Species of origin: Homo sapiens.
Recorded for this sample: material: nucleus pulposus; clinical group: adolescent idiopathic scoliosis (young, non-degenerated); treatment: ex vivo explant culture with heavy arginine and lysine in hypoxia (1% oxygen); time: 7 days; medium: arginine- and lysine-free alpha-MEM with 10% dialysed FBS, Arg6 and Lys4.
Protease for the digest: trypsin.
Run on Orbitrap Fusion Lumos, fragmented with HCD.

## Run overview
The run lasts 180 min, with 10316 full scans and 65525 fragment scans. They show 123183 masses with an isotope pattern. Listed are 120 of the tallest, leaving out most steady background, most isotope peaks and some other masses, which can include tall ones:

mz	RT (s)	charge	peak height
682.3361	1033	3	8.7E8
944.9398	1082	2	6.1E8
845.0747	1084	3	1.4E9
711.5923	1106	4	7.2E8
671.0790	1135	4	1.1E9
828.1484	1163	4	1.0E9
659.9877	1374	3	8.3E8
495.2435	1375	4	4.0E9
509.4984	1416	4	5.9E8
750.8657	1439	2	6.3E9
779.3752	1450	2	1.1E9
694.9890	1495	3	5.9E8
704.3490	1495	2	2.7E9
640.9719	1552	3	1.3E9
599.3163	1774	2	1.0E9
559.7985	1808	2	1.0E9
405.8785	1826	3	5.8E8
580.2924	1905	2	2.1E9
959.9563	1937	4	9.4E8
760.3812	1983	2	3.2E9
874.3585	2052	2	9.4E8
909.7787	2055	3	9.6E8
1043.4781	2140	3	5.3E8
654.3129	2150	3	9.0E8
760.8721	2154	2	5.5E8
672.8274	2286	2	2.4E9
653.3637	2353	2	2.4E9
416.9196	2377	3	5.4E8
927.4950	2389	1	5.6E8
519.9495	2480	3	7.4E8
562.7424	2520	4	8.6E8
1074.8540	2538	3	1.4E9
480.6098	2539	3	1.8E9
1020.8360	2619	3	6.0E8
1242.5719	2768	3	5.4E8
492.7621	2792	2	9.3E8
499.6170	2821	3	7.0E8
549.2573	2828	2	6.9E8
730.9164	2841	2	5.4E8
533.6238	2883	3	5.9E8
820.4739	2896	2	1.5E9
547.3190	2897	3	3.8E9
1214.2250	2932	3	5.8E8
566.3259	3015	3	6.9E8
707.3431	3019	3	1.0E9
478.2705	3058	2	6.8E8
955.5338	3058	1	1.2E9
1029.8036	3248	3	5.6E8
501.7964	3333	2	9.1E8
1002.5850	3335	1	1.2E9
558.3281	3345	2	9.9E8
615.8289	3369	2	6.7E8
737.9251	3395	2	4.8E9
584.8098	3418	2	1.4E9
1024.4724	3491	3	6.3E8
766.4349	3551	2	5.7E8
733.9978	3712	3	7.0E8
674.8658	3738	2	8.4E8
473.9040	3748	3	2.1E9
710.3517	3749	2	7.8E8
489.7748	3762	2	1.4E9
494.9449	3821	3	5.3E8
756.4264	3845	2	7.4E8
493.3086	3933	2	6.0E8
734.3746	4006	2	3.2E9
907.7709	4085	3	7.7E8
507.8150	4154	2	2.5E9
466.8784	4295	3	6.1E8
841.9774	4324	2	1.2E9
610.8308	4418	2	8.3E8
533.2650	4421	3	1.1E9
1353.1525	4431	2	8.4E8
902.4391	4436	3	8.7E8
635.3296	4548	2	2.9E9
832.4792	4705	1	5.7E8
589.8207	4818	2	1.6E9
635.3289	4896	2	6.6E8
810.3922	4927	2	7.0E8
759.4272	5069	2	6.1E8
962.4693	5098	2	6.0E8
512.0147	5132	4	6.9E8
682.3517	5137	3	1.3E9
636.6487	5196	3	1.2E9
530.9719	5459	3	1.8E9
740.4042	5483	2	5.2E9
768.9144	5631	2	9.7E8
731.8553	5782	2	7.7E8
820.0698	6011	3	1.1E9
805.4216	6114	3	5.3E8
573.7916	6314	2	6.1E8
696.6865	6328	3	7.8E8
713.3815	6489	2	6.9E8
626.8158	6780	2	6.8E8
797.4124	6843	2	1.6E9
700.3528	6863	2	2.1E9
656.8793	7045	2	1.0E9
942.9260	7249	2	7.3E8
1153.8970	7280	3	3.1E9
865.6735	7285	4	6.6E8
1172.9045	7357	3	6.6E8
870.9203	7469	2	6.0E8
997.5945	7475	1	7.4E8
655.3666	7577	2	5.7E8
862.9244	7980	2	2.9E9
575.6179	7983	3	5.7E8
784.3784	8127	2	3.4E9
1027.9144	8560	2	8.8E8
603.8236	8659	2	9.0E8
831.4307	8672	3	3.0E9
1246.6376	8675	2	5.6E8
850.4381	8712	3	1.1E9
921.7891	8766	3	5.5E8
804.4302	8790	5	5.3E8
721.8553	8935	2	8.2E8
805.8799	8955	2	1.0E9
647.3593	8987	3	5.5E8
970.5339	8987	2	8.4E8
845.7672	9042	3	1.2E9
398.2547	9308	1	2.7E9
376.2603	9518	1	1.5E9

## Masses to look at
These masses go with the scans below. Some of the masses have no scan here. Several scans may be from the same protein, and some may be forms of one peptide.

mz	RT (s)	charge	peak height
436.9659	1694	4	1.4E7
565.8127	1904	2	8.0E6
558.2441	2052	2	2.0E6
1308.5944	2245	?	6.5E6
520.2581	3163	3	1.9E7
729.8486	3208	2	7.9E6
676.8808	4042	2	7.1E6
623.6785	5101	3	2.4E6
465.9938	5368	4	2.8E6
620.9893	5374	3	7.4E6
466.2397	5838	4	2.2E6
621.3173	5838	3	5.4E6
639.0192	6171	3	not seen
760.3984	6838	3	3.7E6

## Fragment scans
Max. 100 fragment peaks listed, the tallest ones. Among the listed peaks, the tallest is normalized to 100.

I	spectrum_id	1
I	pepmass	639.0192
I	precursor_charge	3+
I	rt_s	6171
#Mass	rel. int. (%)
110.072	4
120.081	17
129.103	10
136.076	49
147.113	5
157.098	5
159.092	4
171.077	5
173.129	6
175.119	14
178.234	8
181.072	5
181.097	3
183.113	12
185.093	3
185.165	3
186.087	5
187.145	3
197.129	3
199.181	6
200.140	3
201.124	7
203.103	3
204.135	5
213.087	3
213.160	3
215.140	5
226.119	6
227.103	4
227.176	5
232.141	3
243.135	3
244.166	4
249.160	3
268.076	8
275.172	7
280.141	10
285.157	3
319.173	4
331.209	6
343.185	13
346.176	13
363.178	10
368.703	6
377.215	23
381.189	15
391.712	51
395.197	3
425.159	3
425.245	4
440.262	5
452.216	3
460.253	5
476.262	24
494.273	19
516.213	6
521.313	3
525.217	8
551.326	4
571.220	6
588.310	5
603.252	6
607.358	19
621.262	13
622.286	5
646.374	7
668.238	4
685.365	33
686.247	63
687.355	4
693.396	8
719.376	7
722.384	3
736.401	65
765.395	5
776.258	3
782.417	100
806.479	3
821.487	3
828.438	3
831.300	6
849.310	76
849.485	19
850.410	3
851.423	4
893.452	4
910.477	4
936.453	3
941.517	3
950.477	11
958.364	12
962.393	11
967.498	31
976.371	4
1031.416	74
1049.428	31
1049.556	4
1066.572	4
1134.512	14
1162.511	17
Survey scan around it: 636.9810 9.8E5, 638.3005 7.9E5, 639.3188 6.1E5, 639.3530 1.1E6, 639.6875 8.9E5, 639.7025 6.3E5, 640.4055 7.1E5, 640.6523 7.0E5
Proposed peptides:
1) [Carbamyl]-HVTIIELVGQPPQEVGR: fairly high
Source protein: Sushi repeat-containing protein SRPX2 (SRPX2, O60687)
Matched peaks: 110.072 -> H immonium, 129.103 -> VG-CO internal, 157.098 -> VG internal, 173.129 -> VT-CO internal, 175.119 -> y1, 181.072 -> b1, 183.113 -> VT-H2O internal, 185.165 -> LV-CO internal, 186.087 -> GQ internal, 187.145 -> TI-CO internal, 197.129 -> TI-H2O internal, 199.181 -> II-CO internal, 201.124 -> VT internal, 213.160 -> LV internal, 215.140 -> TI internal, 226.119 -> QP internal, 227.176 -> II internal, 232.141 -> y2, 243.135 -> IE internal, 280.141 -> b2, 285.157 -> VGQ internal, 331.209 -> y3, 343.185 -> y6^2, 363.178 -> b3-H2O, 368.703 -> b6^2, 381.189 -> b3, 391.712 -> y7^2, 425.245 -> b7^2, 452.216 -> PPQE internal, 460.253 -> y4, 476.262 -> b4-H2O, 494.273 -> b4, 588.310 -> y5, 607.358 -> b5, 685.365 -> y6, 736.401 -> b6, 765.395 -> y7-NH3, 782.417 -> y7, 821.487 -> a7, 849.485 -> b7, 893.452 -> y8-NH3, 910.477 -> y8, 950.477 -> y9-NH3, 967.498 -> y9, 1066.572 -> y10

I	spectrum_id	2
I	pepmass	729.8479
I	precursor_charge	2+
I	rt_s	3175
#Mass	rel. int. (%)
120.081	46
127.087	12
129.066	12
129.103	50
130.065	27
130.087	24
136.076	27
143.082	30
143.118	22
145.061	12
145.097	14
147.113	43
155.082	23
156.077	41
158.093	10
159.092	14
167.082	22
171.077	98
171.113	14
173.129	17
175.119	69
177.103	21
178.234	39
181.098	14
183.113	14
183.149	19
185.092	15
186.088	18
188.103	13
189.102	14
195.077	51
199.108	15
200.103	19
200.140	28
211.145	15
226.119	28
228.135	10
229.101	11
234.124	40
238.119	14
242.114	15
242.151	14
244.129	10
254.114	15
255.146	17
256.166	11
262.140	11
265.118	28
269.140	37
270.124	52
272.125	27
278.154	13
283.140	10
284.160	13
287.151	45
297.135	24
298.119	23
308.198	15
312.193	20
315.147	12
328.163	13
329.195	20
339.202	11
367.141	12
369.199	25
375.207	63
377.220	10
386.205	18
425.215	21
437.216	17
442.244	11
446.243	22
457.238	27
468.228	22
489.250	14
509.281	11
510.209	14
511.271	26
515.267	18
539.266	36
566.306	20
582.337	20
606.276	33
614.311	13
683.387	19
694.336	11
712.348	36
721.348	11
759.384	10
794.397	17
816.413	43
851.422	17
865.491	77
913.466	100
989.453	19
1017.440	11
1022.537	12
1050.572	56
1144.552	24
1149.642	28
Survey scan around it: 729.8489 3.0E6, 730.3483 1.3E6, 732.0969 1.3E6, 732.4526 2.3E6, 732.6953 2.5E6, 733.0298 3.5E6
Proposed peptides:
1) QWSGSPPIC[Carbamidomethyl]APMK: high
Source protein: Sushi repeat-containing protein SRPX2 (SRPX2, O60687)
Matched peaks: 129.103 -> y1-H2O, 130.087 -> y1-NH3, 147.113 -> y1, 159.092 -> W immonium, 242.114 -> GSP internal, 278.154 -> y2, 287.151 -> a2, 297.135 -> b2-H2O, 298.119 -> b2-NH3, 308.198 -> PPI internal, 315.147 -> b2, 375.207 -> y3, 446.243 -> y4, 457.238 -> y8^2, 468.228 -> PPIC[Carbamidomethyl] internal, 539.266 -> PPIC[Carbamidomethyl]A internal, 606.276 -> y5, 816.413 -> y7, 913.466 -> y8, 1144.552 -> y11

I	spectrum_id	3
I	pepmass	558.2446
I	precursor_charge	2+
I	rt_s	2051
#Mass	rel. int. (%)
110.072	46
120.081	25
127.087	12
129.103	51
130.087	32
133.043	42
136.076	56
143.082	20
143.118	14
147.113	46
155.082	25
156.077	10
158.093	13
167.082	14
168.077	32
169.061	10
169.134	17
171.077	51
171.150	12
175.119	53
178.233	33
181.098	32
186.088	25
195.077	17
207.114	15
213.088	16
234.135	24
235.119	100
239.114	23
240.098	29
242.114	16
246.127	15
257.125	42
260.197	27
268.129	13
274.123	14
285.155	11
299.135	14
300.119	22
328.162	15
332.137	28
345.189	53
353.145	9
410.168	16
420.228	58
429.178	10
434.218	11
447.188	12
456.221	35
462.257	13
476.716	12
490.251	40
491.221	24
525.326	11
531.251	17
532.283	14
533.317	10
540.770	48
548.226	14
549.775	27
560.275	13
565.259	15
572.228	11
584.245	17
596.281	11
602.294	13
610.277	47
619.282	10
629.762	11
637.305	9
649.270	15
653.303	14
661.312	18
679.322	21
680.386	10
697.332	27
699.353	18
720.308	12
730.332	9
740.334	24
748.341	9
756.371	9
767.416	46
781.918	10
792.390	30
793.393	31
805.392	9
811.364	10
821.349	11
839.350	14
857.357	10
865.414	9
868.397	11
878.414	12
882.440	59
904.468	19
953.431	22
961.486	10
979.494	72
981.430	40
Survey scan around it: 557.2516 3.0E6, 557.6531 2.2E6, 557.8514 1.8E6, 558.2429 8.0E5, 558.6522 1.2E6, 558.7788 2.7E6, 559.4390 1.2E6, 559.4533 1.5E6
Proposed peptides:
1) YC[Carbamidomethyl]NLMMQR: fairly high
Source protein: Ribonuclease 4 (RNASE4, P34096)
Matched peaks: 133.043 -> C(cam) immonium, 136.076 -> Y immonium, 158.093 -> y1-NH3, 175.119 -> y1, 434.218 -> y3, 476.716 -> y7^2, 565.259 -> y4, 661.312 -> y5-NH3, 792.390 -> y6

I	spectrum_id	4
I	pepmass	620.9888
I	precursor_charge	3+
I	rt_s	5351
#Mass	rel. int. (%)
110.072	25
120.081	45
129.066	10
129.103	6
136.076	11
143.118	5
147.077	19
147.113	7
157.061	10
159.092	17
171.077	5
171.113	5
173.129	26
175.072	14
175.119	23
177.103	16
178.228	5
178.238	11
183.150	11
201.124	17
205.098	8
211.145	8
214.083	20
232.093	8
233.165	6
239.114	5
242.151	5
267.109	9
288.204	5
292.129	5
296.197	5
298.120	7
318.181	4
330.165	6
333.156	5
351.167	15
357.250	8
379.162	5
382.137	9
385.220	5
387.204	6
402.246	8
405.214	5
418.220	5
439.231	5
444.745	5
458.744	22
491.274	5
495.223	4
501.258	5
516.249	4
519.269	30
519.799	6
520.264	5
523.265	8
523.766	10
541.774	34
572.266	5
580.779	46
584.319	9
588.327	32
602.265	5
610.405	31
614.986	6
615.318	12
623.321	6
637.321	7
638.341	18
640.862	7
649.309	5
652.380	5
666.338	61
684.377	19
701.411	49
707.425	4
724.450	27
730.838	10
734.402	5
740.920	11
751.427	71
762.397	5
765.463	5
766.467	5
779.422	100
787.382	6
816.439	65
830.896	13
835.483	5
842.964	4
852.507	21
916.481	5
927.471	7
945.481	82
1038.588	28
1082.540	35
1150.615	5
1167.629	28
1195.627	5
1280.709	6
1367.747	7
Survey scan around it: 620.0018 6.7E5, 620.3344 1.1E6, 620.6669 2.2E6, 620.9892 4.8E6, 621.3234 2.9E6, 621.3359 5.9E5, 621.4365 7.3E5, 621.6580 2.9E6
Proposed peptides:
1) RFNTFIHEDIWNIR: high
Source protein: Ribonuclease 4 (RNASE4, P34096)
Matched peaks: 110.072 -> H immonium, 120.081 -> F immonium, 159.092 -> W immonium, 175.119 -> y1, 239.114 -> HE-CO internal, 267.109 -> HE internal, 288.204 -> y2, 382.137 -> HED internal, 385.220 -> y3-NH3, 402.246 -> y3, 418.220 -> b3, 458.744 -> b7^2, 491.274 -> a4, 495.223 -> IHED internal, 501.258 -> b4-H2O, 519.269 -> b4, 523.265 -> b8^2, 523.766 -> b8^2 M+1, 541.774 -> y8^2, 572.266 -> b9-NH3^2, 580.779 -> b9^2, 588.327 -> y4, 614.986 -> precursor-H2O^3, 615.318 -> precursor-NH3^3, 637.321 -> b10^2, 638.341 -> a5, 649.309 -> b5-NH3, 666.338 -> b5, 701.411 -> y5, 751.427 -> a6, 762.397 -> b6-NH3, 779.422 -> b6, 787.382 -> b12^2, 816.439 -> y6, 916.481 -> b7, 927.471 -> y7-H2O, 945.481 -> y7, 1082.540 -> y8, 1195.627 -> y9

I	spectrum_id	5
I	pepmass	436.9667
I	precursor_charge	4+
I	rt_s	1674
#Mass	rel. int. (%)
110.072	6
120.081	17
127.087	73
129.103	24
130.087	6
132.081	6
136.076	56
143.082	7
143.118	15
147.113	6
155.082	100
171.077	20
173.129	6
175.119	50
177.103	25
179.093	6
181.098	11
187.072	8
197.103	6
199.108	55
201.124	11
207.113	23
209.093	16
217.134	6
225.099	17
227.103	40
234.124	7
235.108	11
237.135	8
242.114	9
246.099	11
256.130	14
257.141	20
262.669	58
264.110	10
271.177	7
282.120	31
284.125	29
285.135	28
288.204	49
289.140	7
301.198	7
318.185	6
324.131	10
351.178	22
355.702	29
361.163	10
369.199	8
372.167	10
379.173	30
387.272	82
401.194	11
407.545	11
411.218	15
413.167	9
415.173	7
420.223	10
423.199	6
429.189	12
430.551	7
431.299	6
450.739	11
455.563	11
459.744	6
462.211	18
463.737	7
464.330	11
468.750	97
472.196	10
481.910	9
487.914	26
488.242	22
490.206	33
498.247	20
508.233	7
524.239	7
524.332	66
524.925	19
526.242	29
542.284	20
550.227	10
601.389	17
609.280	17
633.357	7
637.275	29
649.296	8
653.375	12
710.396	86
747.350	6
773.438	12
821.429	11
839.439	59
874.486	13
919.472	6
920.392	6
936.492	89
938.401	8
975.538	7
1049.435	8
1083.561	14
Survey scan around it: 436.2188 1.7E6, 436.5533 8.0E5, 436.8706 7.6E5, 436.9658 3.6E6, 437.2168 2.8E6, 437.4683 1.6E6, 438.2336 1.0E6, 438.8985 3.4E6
Proposed peptides:
1) GPEPGSHFPEGEHVIR: high
Source protein: Sushi repeat-containing protein SRPX2 (SRPX2, O60687)
Matched peaks: 110.072 -> H immonium, 120.081 -> F immonium, 127.087 -> a2, 155.082 -> b2, 175.119 -> y1, 187.072 -> EG internal, 197.103 -> SH-CO internal, 199.108 -> PE-CO internal, 209.093 -> PE-H2O internal, 225.099 -> SH internal, 227.103 -> PE internal, 237.135 -> HV internal, 242.114 -> PGS internal, 256.130 -> a3, 257.141 -> HF-CO internal, 262.669 -> y4^2, 264.110 -> GSH-H2O internal, 271.177 -> y2-NH3, 282.120 -> GSH internal, 284.125 -> b3, 285.135 -> HF internal, 288.204 -> y2, 318.185 -> y5-H2O^2, 324.131 -> GEH internal, 355.702 -> y6^2, 372.167 -> SHF internal, 379.173 -> PGSH internal, 387.272 -> y3, 407.545 -> y10^3, 411.218 -> y7-H2O^2, 413.167 -> PEGE internal, 420.223 -> y7^2, 423.199 -> GEHV internal, 429.189 -> GSHF internal, 455.563 -> y12^3, 459.744 -> y8-H2O^2, 468.750 -> y8^2, 487.914 -> y13^3, 524.332 -> y4, 526.242 -> PGSHF internal, 542.284 -> y9^2, 550.227 -> PEGEH internal, 649.296 -> PEGEHV internal, 653.375 -> y5, 710.396 -> y6, 821.429 -> y7-H2O, 839.439 -> y7, 919.472 -> y8-NH3, 936.492 -> y8, 1083.561 -> y9

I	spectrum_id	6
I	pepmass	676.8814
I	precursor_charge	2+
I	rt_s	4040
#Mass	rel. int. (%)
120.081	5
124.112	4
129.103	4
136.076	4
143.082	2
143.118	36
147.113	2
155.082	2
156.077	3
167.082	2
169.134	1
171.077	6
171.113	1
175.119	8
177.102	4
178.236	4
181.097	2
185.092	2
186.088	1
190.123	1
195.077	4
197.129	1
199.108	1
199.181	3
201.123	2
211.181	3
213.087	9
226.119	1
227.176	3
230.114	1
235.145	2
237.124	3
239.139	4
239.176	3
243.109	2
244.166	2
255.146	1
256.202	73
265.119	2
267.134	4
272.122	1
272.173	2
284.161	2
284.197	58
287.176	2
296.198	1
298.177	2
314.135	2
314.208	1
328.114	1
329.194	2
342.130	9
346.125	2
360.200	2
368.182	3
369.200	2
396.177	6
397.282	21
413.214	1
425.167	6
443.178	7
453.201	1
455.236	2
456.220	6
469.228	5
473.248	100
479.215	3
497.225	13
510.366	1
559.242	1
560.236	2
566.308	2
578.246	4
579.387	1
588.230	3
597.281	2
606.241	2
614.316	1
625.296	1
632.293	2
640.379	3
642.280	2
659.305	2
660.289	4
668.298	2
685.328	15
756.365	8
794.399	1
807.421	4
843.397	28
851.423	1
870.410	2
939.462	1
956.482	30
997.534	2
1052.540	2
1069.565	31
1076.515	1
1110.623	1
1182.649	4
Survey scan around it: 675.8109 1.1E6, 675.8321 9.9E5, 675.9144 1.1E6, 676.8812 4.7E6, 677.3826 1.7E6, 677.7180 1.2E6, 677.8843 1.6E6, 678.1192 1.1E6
Proposed peptides:
1) [Carbamidomethyl]-LLIISAPDPSNR: fairly high
Source protein: Sushi repeat-containing protein SRPX2 (SRPX2, O60687)
Matched peaks: 143.118 -> a1, 167.082 -> PS-H2O internal, 171.113 -> b1, 175.119 -> y1, 185.092 -> PS internal, 199.181 -> LI-CO internal, 201.123 -> IS internal, 213.087 -> PD internal, 227.176 -> LI internal, 256.202 -> a2, 284.197 -> b2, 296.198 -> IIS-H2O internal, 314.208 -> IIS internal, 397.282 -> b3, 455.236 -> y4-H2O, 456.220 -> y4-NH3, 473.248 -> y4, 510.366 -> b4, 579.387 -> b5-H2O, 668.298 -> y6-NH3, 685.328 -> y6, 756.365 -> y7, 843.397 -> y8, 939.462 -> y9-NH3, 956.482 -> y9, 1052.540 -> y10-NH3, 1069.565 -> y10, 1182.649 -> y11

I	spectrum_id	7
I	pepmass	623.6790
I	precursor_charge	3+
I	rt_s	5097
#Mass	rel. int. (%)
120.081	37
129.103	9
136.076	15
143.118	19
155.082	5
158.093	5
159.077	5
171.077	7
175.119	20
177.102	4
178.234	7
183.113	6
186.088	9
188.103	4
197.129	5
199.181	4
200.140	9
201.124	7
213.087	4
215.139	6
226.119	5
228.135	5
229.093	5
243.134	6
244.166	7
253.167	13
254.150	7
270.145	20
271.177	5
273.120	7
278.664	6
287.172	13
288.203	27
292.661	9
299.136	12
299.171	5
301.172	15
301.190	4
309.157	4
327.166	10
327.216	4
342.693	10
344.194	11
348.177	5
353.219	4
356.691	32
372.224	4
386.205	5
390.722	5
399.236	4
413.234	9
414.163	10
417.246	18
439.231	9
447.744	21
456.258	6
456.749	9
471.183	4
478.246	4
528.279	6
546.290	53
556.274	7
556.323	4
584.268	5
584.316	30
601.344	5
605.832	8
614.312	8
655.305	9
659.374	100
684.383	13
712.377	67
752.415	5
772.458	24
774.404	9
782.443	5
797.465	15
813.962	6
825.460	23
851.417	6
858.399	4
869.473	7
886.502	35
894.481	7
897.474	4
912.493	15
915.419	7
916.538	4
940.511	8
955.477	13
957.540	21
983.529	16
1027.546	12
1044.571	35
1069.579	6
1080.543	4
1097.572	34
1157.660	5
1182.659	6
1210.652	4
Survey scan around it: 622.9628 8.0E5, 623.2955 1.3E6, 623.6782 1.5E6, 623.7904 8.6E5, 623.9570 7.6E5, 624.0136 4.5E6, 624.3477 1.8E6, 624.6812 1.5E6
Proposed peptides:
1) [Carbamidomethyl]-IREQQLSANIIEELR: medium
2) IRE[Carbamidomethyl]QQLSANIIEELR: very low
The doubt is over which residue is modified.
Source protein: Sushi repeat-containing protein SRPX2 (SRPX2, O60687), if the peptide is right
Matched peaks (top candidate): 143.118 -> a1, 158.093 -> y1-NH3, 159.077 -> SA internal, 175.119 -> y1, 183.113 -> LS-H2O internal, 186.088 -> AN internal, 200.140 -> NI-CO internal, 201.124 -> LS internal, 215.139 -> IE-CO internal, 228.135 -> NI internal, 243.134 -> IE internal, 271.177 -> y2-NH3, 273.120 -> SAN internal, 288.203 -> y2, 292.661 -> b4^2, 299.171 -> ANI internal, 327.216 -> b2, 348.177 -> b5-NH3^2, 356.691 -> b5^2, 386.205 -> LSAN internal, 399.236 -> y3-H2O, 413.234 -> b6^2, 417.246 -> y3, 439.231 -> b3-NH3, 447.744 -> b7-H2O^2, 456.258 -> b3, 456.749 -> b7^2, 528.279 -> y4-H2O, 546.290 -> y4, 556.323 -> a4, 584.316 -> b4, 605.832 -> b10^2, 659.374 -> y5, 684.383 -> a5, 712.377 -> b5, 772.458 -> y6, 797.465 -> a6, 825.460 -> b6, 869.473 -> y7-NH3, 886.502 -> y7, 894.481 -> b7-H2O, 912.493 -> b7, 940.511 -> y8-NH3, 957.540 -> y8, 983.529 -> b8, 1027.546 -> y9-NH3, 1044.571 -> y9, 1069.579 -> a9, 1080.543 -> b9-NH3, 1097.572 -> b9, 1157.660 -> y10, 1182.659 -> a10, 1210.652 -> b10

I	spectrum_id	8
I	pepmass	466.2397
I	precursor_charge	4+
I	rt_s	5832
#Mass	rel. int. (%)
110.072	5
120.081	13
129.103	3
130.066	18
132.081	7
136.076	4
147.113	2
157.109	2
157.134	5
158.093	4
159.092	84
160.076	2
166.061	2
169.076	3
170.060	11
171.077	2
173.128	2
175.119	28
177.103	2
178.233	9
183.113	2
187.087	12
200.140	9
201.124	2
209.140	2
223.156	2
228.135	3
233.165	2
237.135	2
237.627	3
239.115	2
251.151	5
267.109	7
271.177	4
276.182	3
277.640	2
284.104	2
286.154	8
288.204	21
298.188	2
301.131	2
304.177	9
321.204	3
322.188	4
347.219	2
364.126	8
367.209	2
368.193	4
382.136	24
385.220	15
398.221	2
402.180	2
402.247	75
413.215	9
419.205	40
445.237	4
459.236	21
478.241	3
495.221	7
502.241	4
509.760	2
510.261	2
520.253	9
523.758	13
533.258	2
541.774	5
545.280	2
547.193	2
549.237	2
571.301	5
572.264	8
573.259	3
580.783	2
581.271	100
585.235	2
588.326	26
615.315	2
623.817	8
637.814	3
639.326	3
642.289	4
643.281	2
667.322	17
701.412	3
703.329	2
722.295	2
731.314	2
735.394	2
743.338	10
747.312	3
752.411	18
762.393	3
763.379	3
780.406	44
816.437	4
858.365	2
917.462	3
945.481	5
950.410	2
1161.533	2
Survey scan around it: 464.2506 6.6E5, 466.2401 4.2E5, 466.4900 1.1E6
Against scan 4, this peptide measures about 0.99 Da heavier. The peaks in common include scan 4's y1, y2, y3, y4, y5, y6, y7 and y8^2. Moved by the same mass: that scan's b3 to 419.205, b4 to 520.253, b5 to 667.322, b6 to 780.406, b7 to 917.462.
Proposed peptides:
1) RFN[Deamidated]TFIHEDIWNIR: high
Source protein: Ribonuclease 4 (RNASE4, P34096)
Matched peaks: 110.072 -> H immonium, 120.081 -> F immonium, 157.109 -> y1-H2O, 158.093 -> y1-NH3, 159.092 -> W immonium, 175.119 -> y1, 200.140 -> NI-CO internal, 223.156 -> IH-CO internal, 228.135 -> NI internal, 239.115 -> HE-CO internal, 251.151 -> IH internal, 267.109 -> HE internal, 271.177 -> y2-NH3, 276.182 -> a2, 286.154 -> y4-NH3^2, 288.204 -> y2, 301.131 -> WN internal, 304.177 -> b2, 364.126 -> HED-H2O internal, 382.136 -> HED internal, 385.220 -> y3-NH3, 398.221 -> FIH internal, 402.180 -> b3-NH3, 402.247 -> y3, 419.205 -> b3, 459.236 -> b7^2, 495.221 -> IHED internal, 502.241 -> b4-H2O, 520.253 -> b4, 523.758 -> b8^2, 533.258 -> y8-NH3^2, 541.774 -> y8^2, 571.301 -> y4-NH3, 572.264 -> b9-H2O^2, 581.271 -> b9^2, 588.326 -> y4, 637.814 -> b10^2, 639.326 -> a5, 667.322 -> b5, 701.412 -> y5, 752.411 -> a6, 762.393 -> b6-H2O, 763.379 -> b6-NH3, 780.406 -> b6, 816.437 -> y6, 917.462 -> b7, 945.481 -> y7, 1161.533 -> b9

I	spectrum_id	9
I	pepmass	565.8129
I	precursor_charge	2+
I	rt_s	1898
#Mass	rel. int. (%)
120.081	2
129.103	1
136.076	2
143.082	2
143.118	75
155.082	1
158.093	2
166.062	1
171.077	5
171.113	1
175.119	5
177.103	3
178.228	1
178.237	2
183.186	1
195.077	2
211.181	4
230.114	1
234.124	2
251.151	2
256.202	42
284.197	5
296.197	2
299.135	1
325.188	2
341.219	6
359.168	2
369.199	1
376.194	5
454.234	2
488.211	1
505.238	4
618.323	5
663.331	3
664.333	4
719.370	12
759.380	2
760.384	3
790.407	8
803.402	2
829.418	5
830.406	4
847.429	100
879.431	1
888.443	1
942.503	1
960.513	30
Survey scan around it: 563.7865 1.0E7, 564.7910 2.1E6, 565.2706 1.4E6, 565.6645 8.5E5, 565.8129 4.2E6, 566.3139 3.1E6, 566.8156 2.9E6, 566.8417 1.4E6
Proposed peptides:
1) [Carbamidomethyl]-ILGATIENSR: fairly high
Source protein: Keratin, type I cytoskeletal 19 (KRT19, P08727) (or a close relative)
Matched peaks: 143.118 -> a1, 158.093 -> y1-NH3, 171.113 -> b1, 175.119 -> y1, 230.114 -> GAT internal, 256.202 -> a2, 284.197 -> b2, 341.219 -> b3, 359.168 -> y3-NH3, 376.194 -> y3, 488.211 -> y4-NH3, 505.238 -> y4, 618.323 -> y5, 719.370 -> y6, 790.407 -> y7, 829.418 -> y8-H2O, 830.406 -> y8-NH3, 847.429 -> y8, 942.503 -> y9-H2O, 960.513 -> y9

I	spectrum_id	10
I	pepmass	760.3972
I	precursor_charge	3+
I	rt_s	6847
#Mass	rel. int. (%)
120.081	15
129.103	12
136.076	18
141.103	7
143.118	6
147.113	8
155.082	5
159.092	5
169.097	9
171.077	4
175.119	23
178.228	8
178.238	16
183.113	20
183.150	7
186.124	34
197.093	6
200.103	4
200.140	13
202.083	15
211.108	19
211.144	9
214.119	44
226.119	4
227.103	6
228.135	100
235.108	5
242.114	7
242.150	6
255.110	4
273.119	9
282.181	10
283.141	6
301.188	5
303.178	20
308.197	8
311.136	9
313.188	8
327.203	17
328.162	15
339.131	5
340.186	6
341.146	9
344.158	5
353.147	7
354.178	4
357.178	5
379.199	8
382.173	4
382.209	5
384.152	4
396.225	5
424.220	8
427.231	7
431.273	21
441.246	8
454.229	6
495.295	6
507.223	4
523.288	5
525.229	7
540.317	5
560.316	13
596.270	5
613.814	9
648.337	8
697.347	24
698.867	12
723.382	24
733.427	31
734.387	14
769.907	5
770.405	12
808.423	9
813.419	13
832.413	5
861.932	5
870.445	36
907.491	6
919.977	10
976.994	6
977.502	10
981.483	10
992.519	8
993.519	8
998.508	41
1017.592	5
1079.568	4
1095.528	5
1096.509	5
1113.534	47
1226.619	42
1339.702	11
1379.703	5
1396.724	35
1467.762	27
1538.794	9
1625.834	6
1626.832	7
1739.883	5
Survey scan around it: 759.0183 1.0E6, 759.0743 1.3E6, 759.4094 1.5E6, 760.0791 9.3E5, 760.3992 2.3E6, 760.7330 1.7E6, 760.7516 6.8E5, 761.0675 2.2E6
Proposed peptides:
1) INVNVNSAAGLLDQFYEKQR: high
Source protein: Sushi repeat-containing protein SRPX2 (SRPX2, O60687)
Matched peaks: 120.081 -> F immonium, 136.076 -> Y immonium, 175.119 -> y1, 186.124 -> NV-CO internal, 200.103 -> AAG internal, 200.140 -> a2, 202.083 -> NS internal, 211.108 -> b2-NH3, 214.119 -> NV internal, 228.135 -> b2, 242.150 -> AGL internal, 255.110 -> NSA-H2O internal, 273.119 -> NSA internal, 303.178 -> y2, 313.188 -> VNV internal, 327.203 -> b3, 328.162 -> NVN internal, 344.158 -> NSAA internal, 357.178 -> LDQ internal, 424.220 -> b4-NH3, 427.231 -> NVNV internal, 431.273 -> y3, 441.246 -> b4, 523.288 -> b5-NH3, 540.317 -> b5, 560.316 -> y4, 613.814 -> y9^2, 698.867 -> y11^2, 723.382 -> y5, 734.387 -> y12^2, 769.907 -> y13^2, 813.419 -> y14^2, 861.932 -> y15-NH3^2, 870.445 -> y6, 919.977 -> y16^2, 976.994 -> y17^2, 977.502 -> y17^2 M+1, 981.483 -> y7-NH3, 998.508 -> y7, 1095.528 -> y8-H2O, 1096.509 -> y8-NH3, 1113.534 -> y8, 1226.619 -> y9, 1339.702 -> y10, 1379.703 -> y11-NH3, 1396.724 -> y11, 1467.762 -> y12, 1538.794 -> y13, 1625.834 -> y14, 1626.832 -> y14 M+1, 1739.883 -> y15

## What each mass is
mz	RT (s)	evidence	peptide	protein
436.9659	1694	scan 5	GPEPGSHFPEGEHVIR	SRPX2
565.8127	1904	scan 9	[Carbamidomethyl]-ILGATIENSR	KRT19 (or a close relative)
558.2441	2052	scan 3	YC[Carbamidomethyl]NLMMQR	RNASE4
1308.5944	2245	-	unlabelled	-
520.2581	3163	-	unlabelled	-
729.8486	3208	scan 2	QWSGSPPIC[Carbamidomethyl]APMK	SRPX2
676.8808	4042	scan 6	[Carbamidomethyl]-LLIISAPDPSNR	SRPX2
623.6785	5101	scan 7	[Carbamidomethyl]-IREQQLSANIIEELR (uncertain)	SRPX2, if the peptide is right
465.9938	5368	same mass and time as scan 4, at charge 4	RFNTFIHEDIWNIR	RNASE4
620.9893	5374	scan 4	RFNTFIHEDIWNIR	RNASE4
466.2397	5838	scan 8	RFN[Deamidated]TFIHEDIWNIR	RNASE4
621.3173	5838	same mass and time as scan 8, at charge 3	RFN[Deamidated]TFIHEDIWNIR	RNASE4
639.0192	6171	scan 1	[Carbamyl]-HVTIIELVGQPPQEVGR	SRPX2
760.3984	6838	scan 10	INVNVNSAAGLLDQFYEKQR	SRPX2

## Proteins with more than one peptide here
- Scans 1, 2, 5, 6 and 10: 5 peptides of Sushi repeat-containing protein SRPX2 (SRPX2, O60687). These scans cover residues 225-240, 311-355 and 375-391 of its 465 residues. Scan 7 may belong here too.
- Scans 3, 4 and 8: 2 peptides of Ribonuclease 4 (RNASE4, P34096). These scans cover residues 52-59 and 69-82 of its 147 residues.